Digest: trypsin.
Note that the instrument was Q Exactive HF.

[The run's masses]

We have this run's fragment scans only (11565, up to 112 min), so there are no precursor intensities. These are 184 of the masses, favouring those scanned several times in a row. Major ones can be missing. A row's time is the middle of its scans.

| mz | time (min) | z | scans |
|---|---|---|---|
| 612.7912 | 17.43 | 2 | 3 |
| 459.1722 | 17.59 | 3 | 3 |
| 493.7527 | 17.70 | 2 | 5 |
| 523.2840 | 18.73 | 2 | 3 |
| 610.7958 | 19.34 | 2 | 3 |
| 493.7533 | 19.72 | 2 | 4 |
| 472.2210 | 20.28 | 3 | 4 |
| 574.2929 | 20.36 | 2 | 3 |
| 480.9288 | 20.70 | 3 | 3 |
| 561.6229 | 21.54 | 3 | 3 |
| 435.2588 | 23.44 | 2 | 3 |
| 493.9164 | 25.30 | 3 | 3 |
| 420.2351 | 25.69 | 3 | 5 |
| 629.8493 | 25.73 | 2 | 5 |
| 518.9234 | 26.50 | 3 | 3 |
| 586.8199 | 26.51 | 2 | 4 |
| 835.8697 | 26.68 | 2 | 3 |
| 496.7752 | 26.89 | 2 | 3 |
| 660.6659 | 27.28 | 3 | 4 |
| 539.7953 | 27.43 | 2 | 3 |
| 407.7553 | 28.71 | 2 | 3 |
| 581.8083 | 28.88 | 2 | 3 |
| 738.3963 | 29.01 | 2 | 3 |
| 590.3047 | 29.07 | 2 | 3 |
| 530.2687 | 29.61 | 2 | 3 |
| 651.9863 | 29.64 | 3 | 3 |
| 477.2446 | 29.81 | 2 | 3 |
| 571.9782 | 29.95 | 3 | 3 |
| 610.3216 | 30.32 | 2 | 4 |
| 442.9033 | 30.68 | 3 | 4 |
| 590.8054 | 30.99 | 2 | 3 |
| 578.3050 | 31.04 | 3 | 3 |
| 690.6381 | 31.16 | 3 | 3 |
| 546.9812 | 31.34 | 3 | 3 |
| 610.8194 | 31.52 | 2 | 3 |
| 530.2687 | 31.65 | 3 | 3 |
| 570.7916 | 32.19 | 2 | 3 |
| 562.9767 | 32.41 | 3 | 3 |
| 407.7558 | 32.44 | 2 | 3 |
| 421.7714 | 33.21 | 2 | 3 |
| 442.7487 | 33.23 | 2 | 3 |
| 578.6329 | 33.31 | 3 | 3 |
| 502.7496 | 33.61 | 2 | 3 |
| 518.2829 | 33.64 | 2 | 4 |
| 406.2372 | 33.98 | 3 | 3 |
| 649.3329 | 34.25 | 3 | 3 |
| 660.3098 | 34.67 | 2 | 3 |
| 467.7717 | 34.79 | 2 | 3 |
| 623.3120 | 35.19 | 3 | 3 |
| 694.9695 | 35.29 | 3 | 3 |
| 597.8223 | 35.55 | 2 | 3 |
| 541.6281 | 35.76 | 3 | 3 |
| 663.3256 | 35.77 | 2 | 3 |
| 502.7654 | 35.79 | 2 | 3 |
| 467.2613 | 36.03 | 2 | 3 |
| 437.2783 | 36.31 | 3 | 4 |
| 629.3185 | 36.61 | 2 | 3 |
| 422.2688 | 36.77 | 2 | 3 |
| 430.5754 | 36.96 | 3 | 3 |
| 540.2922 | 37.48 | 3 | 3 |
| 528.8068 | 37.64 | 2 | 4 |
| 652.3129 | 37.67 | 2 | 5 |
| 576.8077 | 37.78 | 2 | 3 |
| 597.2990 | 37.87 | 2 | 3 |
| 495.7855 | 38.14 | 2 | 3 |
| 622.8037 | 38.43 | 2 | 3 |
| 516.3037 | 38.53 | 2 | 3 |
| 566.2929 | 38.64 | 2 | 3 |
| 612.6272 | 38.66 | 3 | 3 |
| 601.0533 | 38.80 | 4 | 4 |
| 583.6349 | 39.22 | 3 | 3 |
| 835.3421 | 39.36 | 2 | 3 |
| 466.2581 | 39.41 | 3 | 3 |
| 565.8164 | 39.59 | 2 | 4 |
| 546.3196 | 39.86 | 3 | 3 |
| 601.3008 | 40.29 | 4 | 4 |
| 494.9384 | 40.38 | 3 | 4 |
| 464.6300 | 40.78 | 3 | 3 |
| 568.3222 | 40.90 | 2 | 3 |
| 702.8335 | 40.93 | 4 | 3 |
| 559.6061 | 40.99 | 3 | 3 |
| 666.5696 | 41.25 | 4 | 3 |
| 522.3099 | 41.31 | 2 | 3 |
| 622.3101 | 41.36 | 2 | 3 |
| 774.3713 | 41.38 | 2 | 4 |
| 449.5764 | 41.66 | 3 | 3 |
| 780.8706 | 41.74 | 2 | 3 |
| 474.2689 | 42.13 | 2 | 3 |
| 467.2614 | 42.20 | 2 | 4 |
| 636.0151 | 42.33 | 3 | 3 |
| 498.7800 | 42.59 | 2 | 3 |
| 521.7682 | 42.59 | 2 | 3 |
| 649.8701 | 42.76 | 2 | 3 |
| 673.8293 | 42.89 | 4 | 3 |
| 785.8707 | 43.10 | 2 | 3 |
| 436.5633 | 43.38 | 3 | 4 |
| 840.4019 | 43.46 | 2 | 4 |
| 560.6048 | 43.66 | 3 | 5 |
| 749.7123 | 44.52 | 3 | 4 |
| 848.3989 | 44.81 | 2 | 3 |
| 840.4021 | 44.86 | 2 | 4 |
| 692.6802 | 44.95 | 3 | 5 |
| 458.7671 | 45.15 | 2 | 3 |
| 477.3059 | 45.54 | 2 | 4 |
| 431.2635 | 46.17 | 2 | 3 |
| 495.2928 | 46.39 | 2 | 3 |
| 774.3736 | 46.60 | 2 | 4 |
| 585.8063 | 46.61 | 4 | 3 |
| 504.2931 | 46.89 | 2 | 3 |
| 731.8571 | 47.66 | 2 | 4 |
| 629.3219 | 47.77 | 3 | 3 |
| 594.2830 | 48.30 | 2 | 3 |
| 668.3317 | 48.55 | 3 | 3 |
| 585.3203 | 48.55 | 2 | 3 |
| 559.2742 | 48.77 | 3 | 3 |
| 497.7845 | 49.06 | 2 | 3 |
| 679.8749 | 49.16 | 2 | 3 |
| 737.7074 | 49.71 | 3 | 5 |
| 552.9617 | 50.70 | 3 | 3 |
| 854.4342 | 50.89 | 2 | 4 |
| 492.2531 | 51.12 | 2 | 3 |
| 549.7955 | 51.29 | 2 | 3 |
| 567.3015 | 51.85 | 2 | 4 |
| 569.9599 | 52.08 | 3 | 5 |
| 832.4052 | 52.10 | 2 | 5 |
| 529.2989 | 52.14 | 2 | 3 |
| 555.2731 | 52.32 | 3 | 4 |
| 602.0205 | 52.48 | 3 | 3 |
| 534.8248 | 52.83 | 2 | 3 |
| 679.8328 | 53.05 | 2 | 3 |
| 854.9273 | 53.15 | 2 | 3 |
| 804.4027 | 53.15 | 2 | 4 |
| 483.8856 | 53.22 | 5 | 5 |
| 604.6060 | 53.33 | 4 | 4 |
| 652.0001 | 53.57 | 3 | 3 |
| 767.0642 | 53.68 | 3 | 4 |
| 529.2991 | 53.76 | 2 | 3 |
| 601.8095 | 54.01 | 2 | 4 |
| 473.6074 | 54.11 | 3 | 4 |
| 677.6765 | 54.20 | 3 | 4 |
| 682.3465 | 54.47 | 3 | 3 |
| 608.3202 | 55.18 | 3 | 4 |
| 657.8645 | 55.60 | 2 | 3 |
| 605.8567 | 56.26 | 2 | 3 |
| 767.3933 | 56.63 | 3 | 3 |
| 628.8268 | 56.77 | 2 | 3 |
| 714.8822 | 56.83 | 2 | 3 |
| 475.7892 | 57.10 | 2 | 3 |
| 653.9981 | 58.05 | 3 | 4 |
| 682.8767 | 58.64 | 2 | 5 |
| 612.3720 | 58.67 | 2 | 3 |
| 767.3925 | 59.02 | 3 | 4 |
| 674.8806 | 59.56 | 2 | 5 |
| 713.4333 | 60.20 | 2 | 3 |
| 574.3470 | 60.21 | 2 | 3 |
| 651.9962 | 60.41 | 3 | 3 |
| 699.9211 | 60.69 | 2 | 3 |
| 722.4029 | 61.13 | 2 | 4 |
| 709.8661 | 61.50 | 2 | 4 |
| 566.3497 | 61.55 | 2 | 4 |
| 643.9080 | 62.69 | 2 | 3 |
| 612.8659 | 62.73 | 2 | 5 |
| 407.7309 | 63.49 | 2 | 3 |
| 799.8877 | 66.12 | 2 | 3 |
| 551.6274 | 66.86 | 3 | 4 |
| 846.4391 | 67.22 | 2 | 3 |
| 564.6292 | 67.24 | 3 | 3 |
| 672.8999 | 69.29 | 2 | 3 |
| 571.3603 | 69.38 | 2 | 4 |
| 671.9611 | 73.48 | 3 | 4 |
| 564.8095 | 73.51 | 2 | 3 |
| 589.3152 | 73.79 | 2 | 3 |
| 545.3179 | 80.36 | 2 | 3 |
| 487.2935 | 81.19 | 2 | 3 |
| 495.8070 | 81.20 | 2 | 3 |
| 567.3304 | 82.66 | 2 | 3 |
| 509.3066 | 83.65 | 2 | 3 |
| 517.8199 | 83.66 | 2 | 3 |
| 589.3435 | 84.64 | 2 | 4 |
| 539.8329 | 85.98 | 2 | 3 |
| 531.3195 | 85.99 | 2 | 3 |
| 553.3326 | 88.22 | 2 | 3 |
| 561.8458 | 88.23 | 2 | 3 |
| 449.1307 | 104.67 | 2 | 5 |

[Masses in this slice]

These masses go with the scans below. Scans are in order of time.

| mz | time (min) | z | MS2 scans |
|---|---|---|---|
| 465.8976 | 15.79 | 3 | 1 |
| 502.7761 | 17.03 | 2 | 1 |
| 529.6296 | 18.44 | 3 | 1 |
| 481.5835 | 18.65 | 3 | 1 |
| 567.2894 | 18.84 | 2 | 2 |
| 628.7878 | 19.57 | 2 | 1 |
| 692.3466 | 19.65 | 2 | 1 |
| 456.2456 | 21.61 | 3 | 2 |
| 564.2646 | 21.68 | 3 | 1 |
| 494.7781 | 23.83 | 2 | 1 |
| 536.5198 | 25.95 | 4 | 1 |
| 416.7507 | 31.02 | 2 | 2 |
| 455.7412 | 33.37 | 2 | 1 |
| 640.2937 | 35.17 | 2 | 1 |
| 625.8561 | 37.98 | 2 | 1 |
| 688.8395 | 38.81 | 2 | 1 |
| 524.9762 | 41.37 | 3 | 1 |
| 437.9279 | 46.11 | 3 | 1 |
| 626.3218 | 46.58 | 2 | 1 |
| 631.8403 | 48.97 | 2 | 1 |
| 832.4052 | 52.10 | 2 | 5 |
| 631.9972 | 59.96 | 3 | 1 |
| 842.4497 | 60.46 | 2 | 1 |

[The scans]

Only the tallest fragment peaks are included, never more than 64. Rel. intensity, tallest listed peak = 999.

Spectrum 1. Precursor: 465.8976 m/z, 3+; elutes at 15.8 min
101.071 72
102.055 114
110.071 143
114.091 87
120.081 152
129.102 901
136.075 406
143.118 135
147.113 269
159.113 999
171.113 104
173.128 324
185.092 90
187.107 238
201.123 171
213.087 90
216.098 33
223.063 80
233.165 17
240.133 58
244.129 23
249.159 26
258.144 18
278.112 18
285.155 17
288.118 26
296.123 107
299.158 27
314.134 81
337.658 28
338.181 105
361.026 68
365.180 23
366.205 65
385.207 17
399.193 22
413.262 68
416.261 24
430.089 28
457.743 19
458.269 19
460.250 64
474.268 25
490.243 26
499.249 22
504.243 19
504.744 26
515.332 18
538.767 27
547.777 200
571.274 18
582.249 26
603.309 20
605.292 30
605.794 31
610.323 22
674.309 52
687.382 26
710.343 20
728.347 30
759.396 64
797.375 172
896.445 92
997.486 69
Best hit: SVDPTVSKDEYR
ID confidence: 99%
Other possibilities: none
Fragment ions: 102.055: imm E; 136.075: imm Y; 159.113: a2; 187.107: b2; 296.123: int(DPT-H2O); 314.134: int(DPT); 338.181: y2; 385.207: int(PTVS); 490.243: y8-H2O^2; 499.249: y8^2; 538.767: y9-H2O^2; 547.777: y9^2; 582.249: y4; 605.292: y10^2; 605.794: y10^2 isotope; 710.343: y5; 797.375: y6; 896.445: y7; 997.486: y8

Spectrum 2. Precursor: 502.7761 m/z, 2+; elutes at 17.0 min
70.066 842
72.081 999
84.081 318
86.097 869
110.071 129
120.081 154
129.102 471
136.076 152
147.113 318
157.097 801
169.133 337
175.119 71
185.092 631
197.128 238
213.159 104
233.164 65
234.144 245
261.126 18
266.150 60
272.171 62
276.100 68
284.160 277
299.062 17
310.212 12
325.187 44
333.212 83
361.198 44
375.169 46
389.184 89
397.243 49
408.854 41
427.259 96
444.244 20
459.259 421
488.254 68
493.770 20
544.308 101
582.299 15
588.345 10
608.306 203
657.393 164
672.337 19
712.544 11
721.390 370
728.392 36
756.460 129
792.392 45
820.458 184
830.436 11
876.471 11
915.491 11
Best hit: SPVIM[Oxidation]QVSK
ID confidence: 99%
Other possibilities: none
Fragment ions: 70.066: imm P; 72.081: imm V; 84.081: imm K-NH3; 86.097: imm L/I; 129.102: y1-H2O; 147.113: y1; 157.097: a2; 169.133: int(PV-CO); 185.092: b2; 197.128: int(PV); 213.159: int(VI); 234.144: y2; 261.126: int(IM[Oxidation]); 266.150: b3-H2O; 276.100: int(M[Oxidation]Q); 284.160: b3; 310.212: int(PVI); 333.212: y3; 361.198: y6^2; 375.169: int(M[Oxidation]QV); 389.184: int(IM[Oxidation]Q); 397.243: b4; 427.259: y8-CH4SO^2; 444.244: y4-NH3; 459.259: y8^2; 488.254: int(VIM[Oxidation]Q); 493.770: precursor-H2O^2; 544.308: y5-CH4SO; 608.306: y5; 657.393: y6-CH4SO; 672.337: b6; 721.390: y6; 756.460: y7-CH4SO; 820.458: y7

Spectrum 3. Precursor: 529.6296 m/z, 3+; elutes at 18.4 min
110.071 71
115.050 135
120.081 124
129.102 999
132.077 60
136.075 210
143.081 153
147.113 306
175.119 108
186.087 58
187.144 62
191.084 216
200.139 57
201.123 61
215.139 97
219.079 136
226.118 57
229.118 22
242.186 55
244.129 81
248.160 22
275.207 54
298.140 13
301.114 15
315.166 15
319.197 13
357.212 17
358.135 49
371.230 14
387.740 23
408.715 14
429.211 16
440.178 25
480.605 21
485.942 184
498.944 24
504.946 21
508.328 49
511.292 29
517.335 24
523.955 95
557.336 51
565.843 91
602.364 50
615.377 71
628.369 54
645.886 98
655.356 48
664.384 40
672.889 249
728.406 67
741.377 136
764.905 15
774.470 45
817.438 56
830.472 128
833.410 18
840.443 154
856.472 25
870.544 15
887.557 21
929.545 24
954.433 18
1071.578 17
Best hit: GGQDVDKLKEELKK
ID confidence: 99%
Other possibilities: none
Fragment ions: 115.050: b2; 129.102: y1-H2O; 147.113: y1; 275.207: y2; 301.114: int(GQD); 357.212: int(DKL); 358.135: b4; 371.230: int(LKE); 387.740: y6^2; 440.178: b5-NH3; 508.328: y8^2; 517.335: y4; 523.955: precursor-NH3^3; 565.843: y9^2; 615.377: y10^2; 628.369: y5-H2O; 672.889: y11^2; 728.406: y12-NH3^2; 774.470: y6; 887.557: y7

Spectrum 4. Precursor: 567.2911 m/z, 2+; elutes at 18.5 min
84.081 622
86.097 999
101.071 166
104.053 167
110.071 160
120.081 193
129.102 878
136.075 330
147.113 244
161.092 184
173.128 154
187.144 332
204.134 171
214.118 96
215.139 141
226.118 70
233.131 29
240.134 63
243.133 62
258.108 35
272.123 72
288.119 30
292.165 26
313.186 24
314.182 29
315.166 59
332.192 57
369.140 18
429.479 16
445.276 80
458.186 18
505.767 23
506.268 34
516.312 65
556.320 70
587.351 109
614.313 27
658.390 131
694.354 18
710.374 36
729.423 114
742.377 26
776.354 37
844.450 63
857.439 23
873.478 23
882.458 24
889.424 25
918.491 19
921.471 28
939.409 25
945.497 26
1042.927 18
Best hit: STTDAAAALQGK
ID confidence: 90%
Other possibilities: none
Fragment ions: 84.081: imm K-NH3; 86.097: imm L/I; 101.071: imm Q; 129.102: y1-H2O; 147.113: y1; 161.092: a2; 204.134: y2; 214.118: int(AAA); 258.108: int(DAA); 272.123: b3-H2O; 288.119: int(TDA); 313.186: int(ALQ); 314.182: y3-H2O; 315.166: y3-NH3; 332.192: y3; 445.276: y4; 458.186: b5-H2O; 516.312: y5; 587.351: y6; 658.390: y7; 729.423: y8; 844.450: y9; 945.497: y10

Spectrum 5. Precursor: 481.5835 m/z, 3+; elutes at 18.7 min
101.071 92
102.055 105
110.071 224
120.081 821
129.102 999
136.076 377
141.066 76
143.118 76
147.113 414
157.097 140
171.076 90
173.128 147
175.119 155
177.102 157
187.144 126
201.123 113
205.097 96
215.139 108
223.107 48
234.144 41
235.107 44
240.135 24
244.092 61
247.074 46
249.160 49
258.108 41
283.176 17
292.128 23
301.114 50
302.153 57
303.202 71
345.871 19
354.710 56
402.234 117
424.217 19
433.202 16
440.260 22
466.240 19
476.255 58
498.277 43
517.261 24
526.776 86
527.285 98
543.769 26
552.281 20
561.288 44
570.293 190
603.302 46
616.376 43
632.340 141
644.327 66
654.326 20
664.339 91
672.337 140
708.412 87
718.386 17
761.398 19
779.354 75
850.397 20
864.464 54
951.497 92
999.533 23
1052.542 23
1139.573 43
Best hit: VGFSTSSLHSHGVK
ID confidence: 99%
Other possibilities: none
Fragment ions: 110.071: imm H; 120.081: imm F; 129.102: a2; 147.113: y1; 157.097: b2; 173.128: int(SL-CO); 177.102: int(GF-CO); 201.123: int(SL); 205.097: int(GF); 235.107: int(FS); 292.128: int(GFS); 303.202: y3; 440.260: y4; 476.255: y9^2; 526.776: y10^2; 561.288: y11-H2O^2; 570.293: y11^2; 672.337: y13^2; 864.464: y8; 951.497: y9; 1052.542: y10; 1139.573: y11

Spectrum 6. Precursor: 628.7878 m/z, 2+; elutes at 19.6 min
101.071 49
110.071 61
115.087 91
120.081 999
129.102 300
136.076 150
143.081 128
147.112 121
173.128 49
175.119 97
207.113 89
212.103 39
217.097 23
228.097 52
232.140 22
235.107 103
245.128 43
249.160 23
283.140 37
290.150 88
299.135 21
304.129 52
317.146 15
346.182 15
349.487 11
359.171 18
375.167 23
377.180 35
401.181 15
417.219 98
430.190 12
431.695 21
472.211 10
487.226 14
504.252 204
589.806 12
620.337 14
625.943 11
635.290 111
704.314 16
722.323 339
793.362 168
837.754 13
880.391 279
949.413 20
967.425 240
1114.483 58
Best hit: AAFSSASMSGGAGR
ID confidence: 99%
Other possibilities: none
Fragment ions: 115.087: a2; 120.081: imm F; 143.081: b2; 175.119: y1; 207.113: int(FS-CO); 217.097: int(FS-H2O); 232.140: y2; 235.107: int(FS); 290.150: b3; 359.171: b4-H2O; 377.180: b4; 417.219: y5; 431.695: y10-H2O^2; 487.226: y6-NH3; 504.252: y6; 635.290: y7; 704.314: y8-H2O; 722.323: y8; 793.362: y9; 880.391: y10; 949.413: y11-H2O; 967.425: y11; 1114.483: y12

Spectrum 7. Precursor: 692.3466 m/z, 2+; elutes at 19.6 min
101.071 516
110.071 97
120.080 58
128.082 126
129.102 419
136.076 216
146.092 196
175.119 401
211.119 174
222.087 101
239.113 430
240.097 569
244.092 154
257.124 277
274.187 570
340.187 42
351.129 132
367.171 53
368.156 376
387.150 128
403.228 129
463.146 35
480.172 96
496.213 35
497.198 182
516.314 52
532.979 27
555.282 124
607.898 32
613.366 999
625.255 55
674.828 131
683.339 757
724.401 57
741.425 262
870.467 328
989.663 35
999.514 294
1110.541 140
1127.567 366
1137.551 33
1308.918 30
Best hit: QQQEEQPLEVR
ID confidence: 99%
Other possibilities: none
Fragment ions: 101.071: a1; 175.119: y1; 239.113: b2-H2O; 240.097: b2-NH3; 257.124: b2; 274.187: y2; 340.187: int(PLE); 367.171: b3-H2O; 368.156: b3-NH3; 387.150: int(QEE); 403.228: y3; 496.213: b4-H2O; 497.198: b4-NH3; 516.314: y4; 555.282: y9-H2O^2; 613.366: y5; 625.255: b5-H2O; 683.339: precursor-H2O^2; 724.401: y6-NH3; 741.425: y6; 870.467: y7; 999.514: y8; 1110.541: y9-NH3; 1127.567: y9

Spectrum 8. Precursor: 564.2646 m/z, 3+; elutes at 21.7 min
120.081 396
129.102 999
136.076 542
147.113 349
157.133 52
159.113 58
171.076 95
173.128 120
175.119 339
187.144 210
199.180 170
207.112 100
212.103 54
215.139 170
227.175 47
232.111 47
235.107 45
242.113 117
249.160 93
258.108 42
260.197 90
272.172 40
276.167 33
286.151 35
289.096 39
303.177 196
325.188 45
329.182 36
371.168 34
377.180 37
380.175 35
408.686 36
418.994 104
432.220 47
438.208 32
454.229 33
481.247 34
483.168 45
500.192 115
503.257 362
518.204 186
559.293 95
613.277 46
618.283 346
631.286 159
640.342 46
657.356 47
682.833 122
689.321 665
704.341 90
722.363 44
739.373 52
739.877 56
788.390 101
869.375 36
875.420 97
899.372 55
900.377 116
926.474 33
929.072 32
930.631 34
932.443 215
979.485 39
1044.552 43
Best hit: QC[Carbamidomethyl]QTLQGSVADAEQR
ID confidence: 99%
Other possibilities: none
Fragment ions: 175.119: y1; 258.108: int(ADA); 286.151: y2-NH3; 289.096: b2; 303.177: y2; 432.220: y3; 500.192: b4-H2O; 503.257: y4; 518.204: b4; 613.277: b5-H2O; 618.283: y5; 631.286: b5; 689.321: y6; 788.390: y7; 875.420: y8; 932.443: y9

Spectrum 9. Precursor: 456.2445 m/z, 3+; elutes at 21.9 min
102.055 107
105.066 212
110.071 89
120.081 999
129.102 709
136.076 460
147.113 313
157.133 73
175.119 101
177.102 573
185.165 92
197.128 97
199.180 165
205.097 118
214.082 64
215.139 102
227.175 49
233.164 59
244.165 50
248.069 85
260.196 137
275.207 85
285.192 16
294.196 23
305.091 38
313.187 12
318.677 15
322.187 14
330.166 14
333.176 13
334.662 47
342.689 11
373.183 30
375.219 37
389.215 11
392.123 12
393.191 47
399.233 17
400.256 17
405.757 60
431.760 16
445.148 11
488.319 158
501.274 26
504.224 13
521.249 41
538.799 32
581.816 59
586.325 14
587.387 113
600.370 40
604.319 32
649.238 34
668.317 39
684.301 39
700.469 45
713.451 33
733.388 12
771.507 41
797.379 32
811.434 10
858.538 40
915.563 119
Best hit: GFSC[Carbamidomethyl]GSAIVGGVKK
ID confidence: 99%
Other possibilities: none
Fragment ions: 120.081: imm F; 129.102: y1-H2O; 147.113: y1; 177.102: a2; 205.097: b2; 248.069: int(SC[Carbamidomethyl]); 275.207: y2; 285.192: int(GVK); 294.196: y6^2; 305.091: int(SC[Carbamidomethyl]G); 313.187: int(VGGV); 392.123: int(SC[Carbamidomethyl]GS); 488.319: y5; 581.816: y12^2; 587.387: y6; 649.238: b7-H2O; 700.469: y7; 771.507: y8; 858.538: y9; 915.563: y10

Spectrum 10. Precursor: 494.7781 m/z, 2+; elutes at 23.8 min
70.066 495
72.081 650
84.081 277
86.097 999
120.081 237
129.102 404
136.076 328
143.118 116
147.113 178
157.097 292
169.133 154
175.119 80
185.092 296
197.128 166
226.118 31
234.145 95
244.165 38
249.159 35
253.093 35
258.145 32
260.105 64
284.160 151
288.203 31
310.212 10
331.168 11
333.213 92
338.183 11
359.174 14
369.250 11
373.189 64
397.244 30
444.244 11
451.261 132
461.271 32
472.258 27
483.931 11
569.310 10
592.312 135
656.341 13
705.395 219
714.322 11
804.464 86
Relative to scan 2, the neutral mass is about 16.00 Da lighter. The peaks in common include that scan's b2, b3, b4, y1, y2 and y3. Shifted by that mass, divided by the ion's charge: that scan's b6 to 656.341, y5 to 592.312, y6 to 705.395, y7 to 804.464, y8^2 to 451.261.
Best hit: SPVIMQVSK
ID confidence: 99%
Other possibilities: none
Fragment ions: 70.066: imm P; 72.081: imm V; 84.081: imm K-NH3; 86.097: imm L/I; 129.102: y1-H2O; 147.113: y1; 157.097: a2; 169.133: int(PV-CO); 185.092: b2; 197.128: int(PV); 234.145: y2; 260.105: int(MQ); 284.160: b3; 310.212: int(PVI); 333.213: y3; 359.174: int(MQV); 369.250: a4; 373.189: int(IMQ); 397.244: b4; 444.244: y4-NH3; 451.261: y8^2; 461.271: y4; 472.258: int(VIMQ); 569.310: int(PVIMQ); 592.312: y5; 656.341: b6; 705.395: y6; 804.464: y7

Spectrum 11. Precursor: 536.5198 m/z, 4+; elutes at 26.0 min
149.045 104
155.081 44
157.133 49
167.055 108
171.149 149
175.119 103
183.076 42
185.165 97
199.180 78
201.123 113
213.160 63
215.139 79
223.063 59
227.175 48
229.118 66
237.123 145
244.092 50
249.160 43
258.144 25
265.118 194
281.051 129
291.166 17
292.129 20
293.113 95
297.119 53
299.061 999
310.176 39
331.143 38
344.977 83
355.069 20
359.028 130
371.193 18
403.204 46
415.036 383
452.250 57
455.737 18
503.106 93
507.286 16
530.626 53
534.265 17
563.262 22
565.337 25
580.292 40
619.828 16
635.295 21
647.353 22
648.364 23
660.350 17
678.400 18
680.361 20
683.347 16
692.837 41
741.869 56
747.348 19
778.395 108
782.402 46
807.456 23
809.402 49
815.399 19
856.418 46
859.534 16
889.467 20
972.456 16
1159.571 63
Best hit: VVEANFVSHPHQEYTLGSK at M+1
ID confidence: 55%
Other possibilities: VVEAN[Deamidated]FVSHPHQEYTLGSK - 5%; something unlisted - 40%
The 1 Da shift has two readings: isotope or deamidation.
Fragment ions, assuming the first: 171.149: a2; 291.166: y3; 310.176: b3-H2O; 580.292: y10^2; 741.869: y13^2; 815.399: y14^2; 972.456: y17^2; 1159.571: y10

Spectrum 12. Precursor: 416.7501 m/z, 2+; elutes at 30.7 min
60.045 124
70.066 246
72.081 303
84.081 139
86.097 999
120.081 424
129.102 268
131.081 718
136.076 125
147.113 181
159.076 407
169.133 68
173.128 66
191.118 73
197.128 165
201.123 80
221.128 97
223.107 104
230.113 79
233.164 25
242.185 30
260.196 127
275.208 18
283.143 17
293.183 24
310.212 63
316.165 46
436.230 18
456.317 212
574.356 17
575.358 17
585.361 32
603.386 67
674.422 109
Best hit: SAAFPVIK
ID confidence: 99%
Other possibilities: none
Fragment ions: 60.045: a1; 70.066: imm P; 72.081: imm V; 84.081: imm K-NH3; 86.097: imm L/I; 120.081: imm F; 129.102: y1-H2O; 131.081: a2; 147.113: y1; 159.076: b2; 169.133: int(PV-CO); 197.128: int(PV); 230.113: b3; 242.185: y2-H2O; 260.196: y2; 310.212: int(PVI); 316.165: int(AFP); 456.317: y4; 603.386: y5; 674.422: y6

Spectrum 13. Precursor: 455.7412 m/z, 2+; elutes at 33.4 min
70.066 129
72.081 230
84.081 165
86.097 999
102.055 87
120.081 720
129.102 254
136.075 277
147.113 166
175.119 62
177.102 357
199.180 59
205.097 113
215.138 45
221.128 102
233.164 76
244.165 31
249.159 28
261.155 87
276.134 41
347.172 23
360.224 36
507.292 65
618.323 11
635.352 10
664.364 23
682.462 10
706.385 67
Best hit: GFAQFVGGK
ID confidence: 99%
Other possibilities: none
Fragment ions: 72.081: imm V; 84.081: imm K-NH3; 120.081: imm F; 129.102: y1-H2O; 147.113: y1; 177.102: a2; 205.097: b2; 261.155: y3; 276.134: b3; 347.172: int(FAQ); 360.224: y4; 507.292: y5; 618.323: y6-NH3; 635.352: y6; 706.385: y7

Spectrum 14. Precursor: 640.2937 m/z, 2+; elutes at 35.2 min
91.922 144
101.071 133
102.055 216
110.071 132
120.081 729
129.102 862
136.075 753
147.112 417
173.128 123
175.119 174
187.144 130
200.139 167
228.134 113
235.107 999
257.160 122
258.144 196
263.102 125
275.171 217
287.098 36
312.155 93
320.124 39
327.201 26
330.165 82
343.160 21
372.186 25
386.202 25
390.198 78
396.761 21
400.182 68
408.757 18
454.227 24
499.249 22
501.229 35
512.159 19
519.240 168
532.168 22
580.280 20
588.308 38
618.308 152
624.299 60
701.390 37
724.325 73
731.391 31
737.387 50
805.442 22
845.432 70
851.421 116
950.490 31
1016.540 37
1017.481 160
Best hit: DFGDNLVEDQK
ID confidence: 99%
Other possibilities: none
Fragment ions: 101.071: imm Q; 102.055: imm E; 120.081: imm F; 129.102: y1-H2O; 147.112: y1; 200.139: int(NL-CO); 228.134: int(NL); 235.107: a2; 257.160: y2-H2O; 258.144: y2-NH3; 263.102: b2; 275.171: y2; 287.098: int(GDN); 320.124: b3; 327.201: int(NLV); 343.160: int(DNL); 372.186: y3-H2O; 390.198: y3; 400.182: int(GDNL); 501.229: y4-H2O; 519.240: y4; 532.168: b5-NH3; 618.308: y5; 731.391: y6; 845.432: y7; 1017.481: y9

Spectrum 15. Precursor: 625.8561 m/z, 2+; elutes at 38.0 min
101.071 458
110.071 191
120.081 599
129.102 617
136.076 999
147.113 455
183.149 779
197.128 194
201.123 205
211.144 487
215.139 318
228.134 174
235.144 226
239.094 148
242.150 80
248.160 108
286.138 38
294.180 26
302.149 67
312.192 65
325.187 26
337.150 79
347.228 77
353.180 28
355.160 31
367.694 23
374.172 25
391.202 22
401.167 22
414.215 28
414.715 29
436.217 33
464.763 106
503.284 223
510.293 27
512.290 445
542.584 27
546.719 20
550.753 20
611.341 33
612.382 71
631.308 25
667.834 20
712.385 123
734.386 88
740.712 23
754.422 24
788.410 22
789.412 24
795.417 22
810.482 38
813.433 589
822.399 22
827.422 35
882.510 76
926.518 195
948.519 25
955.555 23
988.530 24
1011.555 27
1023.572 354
Best hit: AGVPLTTTYSLK
ID confidence: 99%
Other possibilities: none
Fragment ions: 101.071: a2; 129.102: y1-H2O; 136.076: imm Y; 147.113: y1; 183.149: int(PL-CO); 197.128: int(VP); 201.123: int(SL); 211.144: int(PL); 215.139: int(LT); 228.134: b3; 294.180: int(PLT-H2O); 312.192: int(PLT); 325.187: b4; 347.228: y3; 503.284: y9-H2O^2; 510.293: y4; 512.290: y9^2; 611.341: y5; 712.385: y6; 795.417: y7-H2O; 813.433: y7; 926.518: y8; 1023.572: y9

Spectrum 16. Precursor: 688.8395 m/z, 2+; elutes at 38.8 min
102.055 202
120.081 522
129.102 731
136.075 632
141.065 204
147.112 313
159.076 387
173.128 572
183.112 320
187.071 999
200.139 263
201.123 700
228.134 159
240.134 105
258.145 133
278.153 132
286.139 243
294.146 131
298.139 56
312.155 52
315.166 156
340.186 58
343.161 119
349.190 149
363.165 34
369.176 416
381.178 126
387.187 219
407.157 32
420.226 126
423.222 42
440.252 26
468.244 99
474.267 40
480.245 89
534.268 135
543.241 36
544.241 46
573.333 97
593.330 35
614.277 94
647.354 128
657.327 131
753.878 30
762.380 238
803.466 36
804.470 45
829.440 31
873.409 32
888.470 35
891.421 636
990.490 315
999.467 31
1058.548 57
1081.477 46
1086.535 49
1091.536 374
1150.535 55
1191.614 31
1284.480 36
Best hit: not identified

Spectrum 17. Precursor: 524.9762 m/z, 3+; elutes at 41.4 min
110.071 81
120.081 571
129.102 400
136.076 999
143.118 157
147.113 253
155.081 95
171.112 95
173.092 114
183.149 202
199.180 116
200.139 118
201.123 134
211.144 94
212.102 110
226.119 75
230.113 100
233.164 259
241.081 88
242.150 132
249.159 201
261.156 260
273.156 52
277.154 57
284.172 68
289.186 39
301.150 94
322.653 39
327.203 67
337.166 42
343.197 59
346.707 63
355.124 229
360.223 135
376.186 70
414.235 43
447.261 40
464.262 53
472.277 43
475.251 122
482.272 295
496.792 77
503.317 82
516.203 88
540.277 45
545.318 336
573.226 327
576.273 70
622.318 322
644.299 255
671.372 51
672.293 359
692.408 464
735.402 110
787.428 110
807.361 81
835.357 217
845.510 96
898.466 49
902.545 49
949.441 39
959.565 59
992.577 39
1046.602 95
Best hit: ATGAIISGPIPLPTHK
ID confidence: 99%
Other possibilities: none
Fragment ions: 110.071: imm H; 129.102: y1-H2O; 147.113: y1; 155.081: b2-H2O; 173.092: b2; 212.102: b3-H2O; 230.113: b3; 242.150: int(GAI); 273.156: a4; 284.172: y2; 301.150: b4; 343.197: int(TGAI); 346.707: y6^2; 414.235: b5; 464.262: y4-H2O; 482.272: y4; 671.372: b8; 692.408: y6; 902.545: y8; 959.565: y9; 1046.602: y10

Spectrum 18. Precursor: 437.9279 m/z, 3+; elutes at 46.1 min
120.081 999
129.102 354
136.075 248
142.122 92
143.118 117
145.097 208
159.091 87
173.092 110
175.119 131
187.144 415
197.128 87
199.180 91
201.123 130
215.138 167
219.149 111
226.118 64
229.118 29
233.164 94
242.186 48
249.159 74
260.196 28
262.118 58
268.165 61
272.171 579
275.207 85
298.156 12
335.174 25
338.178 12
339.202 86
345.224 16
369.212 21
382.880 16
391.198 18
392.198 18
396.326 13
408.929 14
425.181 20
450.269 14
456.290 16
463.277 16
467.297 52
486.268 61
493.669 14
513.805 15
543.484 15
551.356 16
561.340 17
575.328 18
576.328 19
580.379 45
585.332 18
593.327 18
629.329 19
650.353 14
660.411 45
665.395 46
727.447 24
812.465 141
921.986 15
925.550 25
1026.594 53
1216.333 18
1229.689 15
Best hit: LTATIFNYLKK
ID confidence: 99%
Other possibilities: none
Fragment ions: 120.081: imm F; 129.102: y1-H2O; 136.075: imm Y; 145.097: int(TA-CO); 173.092: int(TA); 187.144: a2; 197.128: b2-H2O; 215.138: b2; 242.186: int(LK); 262.118: int(FN); 268.165: b3-H2O; 275.207: y2; 369.212: b4-H2O; 391.198: int(NYL); 425.181: int(FNY); 463.277: y7^2; 513.805: y8^2; 551.356: y4; 665.395: y5; 812.465: y6; 925.550: y7; 1026.594: y8

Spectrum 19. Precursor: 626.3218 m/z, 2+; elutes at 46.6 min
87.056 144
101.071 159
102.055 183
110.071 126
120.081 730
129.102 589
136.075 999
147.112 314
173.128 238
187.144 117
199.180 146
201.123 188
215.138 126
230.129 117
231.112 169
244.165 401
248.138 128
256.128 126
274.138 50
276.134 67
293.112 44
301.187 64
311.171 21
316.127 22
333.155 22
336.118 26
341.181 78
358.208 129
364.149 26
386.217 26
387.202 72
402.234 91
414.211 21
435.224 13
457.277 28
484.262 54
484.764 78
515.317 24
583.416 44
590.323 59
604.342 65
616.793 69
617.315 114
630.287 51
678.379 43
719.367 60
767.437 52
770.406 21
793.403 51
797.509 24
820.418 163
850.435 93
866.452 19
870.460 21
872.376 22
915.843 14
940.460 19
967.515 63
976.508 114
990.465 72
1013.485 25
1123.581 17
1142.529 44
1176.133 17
Best hit: QFGVTDFVNPK
ID confidence: 99%
Other possibilities: none
Fragment ions: 87.056: imm N; 101.071: a1; 120.081: imm F; 129.102: y1-H2O; 147.112: y1; 244.165: y2; 248.138: a2; 276.134: b2; 311.171: int(VNP); 316.127: b3-NH3; 333.155: b3; 341.181: y3-NH3; 358.208: y3; 364.149: int(TDF); 414.211: b4-H2O; 457.277: y4; 604.342: y5; 617.315: precursor-H2O^2; 630.287: b6-H2O; 719.367: y6; 820.418: y7; 976.508: y9; 990.465: b9-H2O; 1123.581: y10

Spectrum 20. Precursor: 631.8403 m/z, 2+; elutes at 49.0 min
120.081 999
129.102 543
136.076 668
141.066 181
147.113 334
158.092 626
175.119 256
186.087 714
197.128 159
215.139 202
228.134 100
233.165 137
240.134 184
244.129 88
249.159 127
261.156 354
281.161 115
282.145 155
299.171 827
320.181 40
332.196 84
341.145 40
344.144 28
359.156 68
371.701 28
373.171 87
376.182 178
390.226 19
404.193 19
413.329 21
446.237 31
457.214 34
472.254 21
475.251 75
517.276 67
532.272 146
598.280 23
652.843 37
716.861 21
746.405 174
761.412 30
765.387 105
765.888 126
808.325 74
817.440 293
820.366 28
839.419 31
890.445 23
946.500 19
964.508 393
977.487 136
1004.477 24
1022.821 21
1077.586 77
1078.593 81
Best hit: NALFAITGVDNK
ID confidence: 99%
Other possibilities: none
Fragment ions: 120.081: imm F; 129.102: y1-H2O; 147.113: y1; 158.092: a2; 186.087: b2; 197.128: int(IT-H2O); 215.139: int(IT); 244.129: y2-NH3; 261.156: y2; 281.161: b3-H2O; 282.145: b3-NH3; 299.171: b3; 332.196: int(ALF); 359.156: y3-NH3; 373.171: int(TGVD); 376.182: y3; 446.237: b4; 475.251: y4; 517.276: b5; 532.272: y5; 746.405: y7; 817.440: y8; 946.500: y9-H2O; 964.508: y9; 1077.586: y10; 1078.593: y10 isotope

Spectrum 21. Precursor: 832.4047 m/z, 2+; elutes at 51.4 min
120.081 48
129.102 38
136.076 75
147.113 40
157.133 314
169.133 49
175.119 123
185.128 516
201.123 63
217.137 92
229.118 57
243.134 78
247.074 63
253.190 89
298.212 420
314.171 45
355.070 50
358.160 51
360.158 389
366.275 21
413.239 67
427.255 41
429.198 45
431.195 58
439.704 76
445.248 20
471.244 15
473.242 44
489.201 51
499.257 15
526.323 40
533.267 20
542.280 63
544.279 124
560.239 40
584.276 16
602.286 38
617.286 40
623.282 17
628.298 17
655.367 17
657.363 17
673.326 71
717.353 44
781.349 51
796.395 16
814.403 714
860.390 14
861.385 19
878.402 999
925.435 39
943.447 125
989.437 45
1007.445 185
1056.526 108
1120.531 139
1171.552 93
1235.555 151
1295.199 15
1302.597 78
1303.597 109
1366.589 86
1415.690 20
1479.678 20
Best hit: unknown

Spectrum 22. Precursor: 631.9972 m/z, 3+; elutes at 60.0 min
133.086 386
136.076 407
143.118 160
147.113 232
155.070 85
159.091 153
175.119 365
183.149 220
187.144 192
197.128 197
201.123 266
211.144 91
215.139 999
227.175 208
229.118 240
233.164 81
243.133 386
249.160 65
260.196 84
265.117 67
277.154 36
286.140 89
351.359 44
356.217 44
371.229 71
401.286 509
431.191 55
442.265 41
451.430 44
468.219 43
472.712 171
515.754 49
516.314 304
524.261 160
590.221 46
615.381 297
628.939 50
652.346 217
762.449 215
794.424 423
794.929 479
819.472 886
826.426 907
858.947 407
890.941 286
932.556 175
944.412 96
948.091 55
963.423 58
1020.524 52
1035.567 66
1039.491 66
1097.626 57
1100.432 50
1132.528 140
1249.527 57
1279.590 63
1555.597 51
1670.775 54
Best hit: LEGEREM[Oxidation]TLGFVDLLR
ID confidence: 99%
Other possibilities: none
Fragment ions: 175.119: y1; 201.123: int(DL-CO); 215.139: a2; 227.175: int(LL); 229.118: int(DL); 243.133: b2; 401.286: y3; 431.191: b7^2; 472.712: b8-H2O^2; 516.314: y4; 615.381: y5; 762.449: y6; 794.424: y14-CH4SO^2; 794.929: y14-CH4SO^2 isotope; 819.472: y7; 826.426: y14^2; 858.947: y15-CH4SO^2; 890.941: y15^2; 932.556: y8; 944.412: b8-H2O; 1132.528: b10; 1279.590: b11

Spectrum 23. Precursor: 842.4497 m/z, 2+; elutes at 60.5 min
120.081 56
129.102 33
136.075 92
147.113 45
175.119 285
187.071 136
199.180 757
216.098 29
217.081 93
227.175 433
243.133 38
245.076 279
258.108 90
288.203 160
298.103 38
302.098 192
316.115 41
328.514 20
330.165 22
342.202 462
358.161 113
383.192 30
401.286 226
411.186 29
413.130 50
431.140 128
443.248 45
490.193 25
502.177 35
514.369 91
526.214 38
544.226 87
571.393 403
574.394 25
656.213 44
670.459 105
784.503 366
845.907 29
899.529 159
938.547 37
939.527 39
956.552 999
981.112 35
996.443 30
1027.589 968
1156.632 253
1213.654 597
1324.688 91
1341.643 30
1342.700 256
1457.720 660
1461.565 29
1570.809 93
Best hit: ILDEGQ[Deamidated]AGDNVGLLLR
ID confidence: 99%
Other possibilities: none
Fragment ions: 175.119: y1; 187.071: int(EG); 199.180: a2; 217.081: int(DE-CO); 227.175: b2; 245.076: int(DE); 258.108: int(GQ[Deamidated]A); 288.203: y2; 298.103: int(EGQ[Deamidated]-H2O); 302.098: int(DEG); 316.115: int(EGQ[Deamidated]); 342.202: b3; 358.161: int(LDE); 401.286: y3; 431.140: int(DEGQ[Deamidated]); 514.369: y4; 571.393: y5; 670.459: y6; 784.503: y7; 899.529: y8; 938.547: y9-H2O; 939.527: y9-NH3; 956.552: y9; 1027.589: y10; 1156.632: y11; 1213.654: y12; 1324.688: y13-H2O; 1342.700: y13; 1457.720: y14; 1570.809: y15

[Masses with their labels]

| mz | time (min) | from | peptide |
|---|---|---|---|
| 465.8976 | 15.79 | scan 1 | SVDPTVSKDEYR |
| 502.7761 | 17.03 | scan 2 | SPVIM[Oxidation]QVSK |
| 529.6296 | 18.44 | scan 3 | GGQDVDKLKEELKK |
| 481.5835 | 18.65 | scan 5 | VGFSTSSLHSHGVK |
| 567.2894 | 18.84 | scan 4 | STTDAAAALQGK |
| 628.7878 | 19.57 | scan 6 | AAFSSASMSGGAGR |
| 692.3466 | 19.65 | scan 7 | QQQEEQPLEVR |
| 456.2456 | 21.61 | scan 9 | GFSC[Carbamidomethyl]GSAIVGGVKK |
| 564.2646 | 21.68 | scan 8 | QC[Carbamidomethyl]QTLQGSVADAEQR |
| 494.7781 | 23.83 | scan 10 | SPVIMQVSK |
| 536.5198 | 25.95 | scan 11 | VVEANFVSHPHQEYTLGSK at M+1 (uncertain) |
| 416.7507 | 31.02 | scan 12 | SAAFPVIK |
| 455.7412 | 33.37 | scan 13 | GFAQFVGGK |
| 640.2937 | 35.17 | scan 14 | DFGDNLVEDQK |
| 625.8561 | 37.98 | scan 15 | AGVPLTTTYSLK |
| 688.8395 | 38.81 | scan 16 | unknown |
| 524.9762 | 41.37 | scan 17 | ATGAIISGPIPLPTHK |
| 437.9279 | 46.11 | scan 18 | LTATIFNYLKK |
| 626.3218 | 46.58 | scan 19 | QFGVTDFVNPK |
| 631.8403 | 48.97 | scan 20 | NALFAITGVDNK |
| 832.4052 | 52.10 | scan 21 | unknown |
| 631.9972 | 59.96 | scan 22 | LEGEREM[Oxidation]TLGFVDLLR |
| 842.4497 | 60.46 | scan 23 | ILDEGQ[Deamidated]AGDNVGLLLR |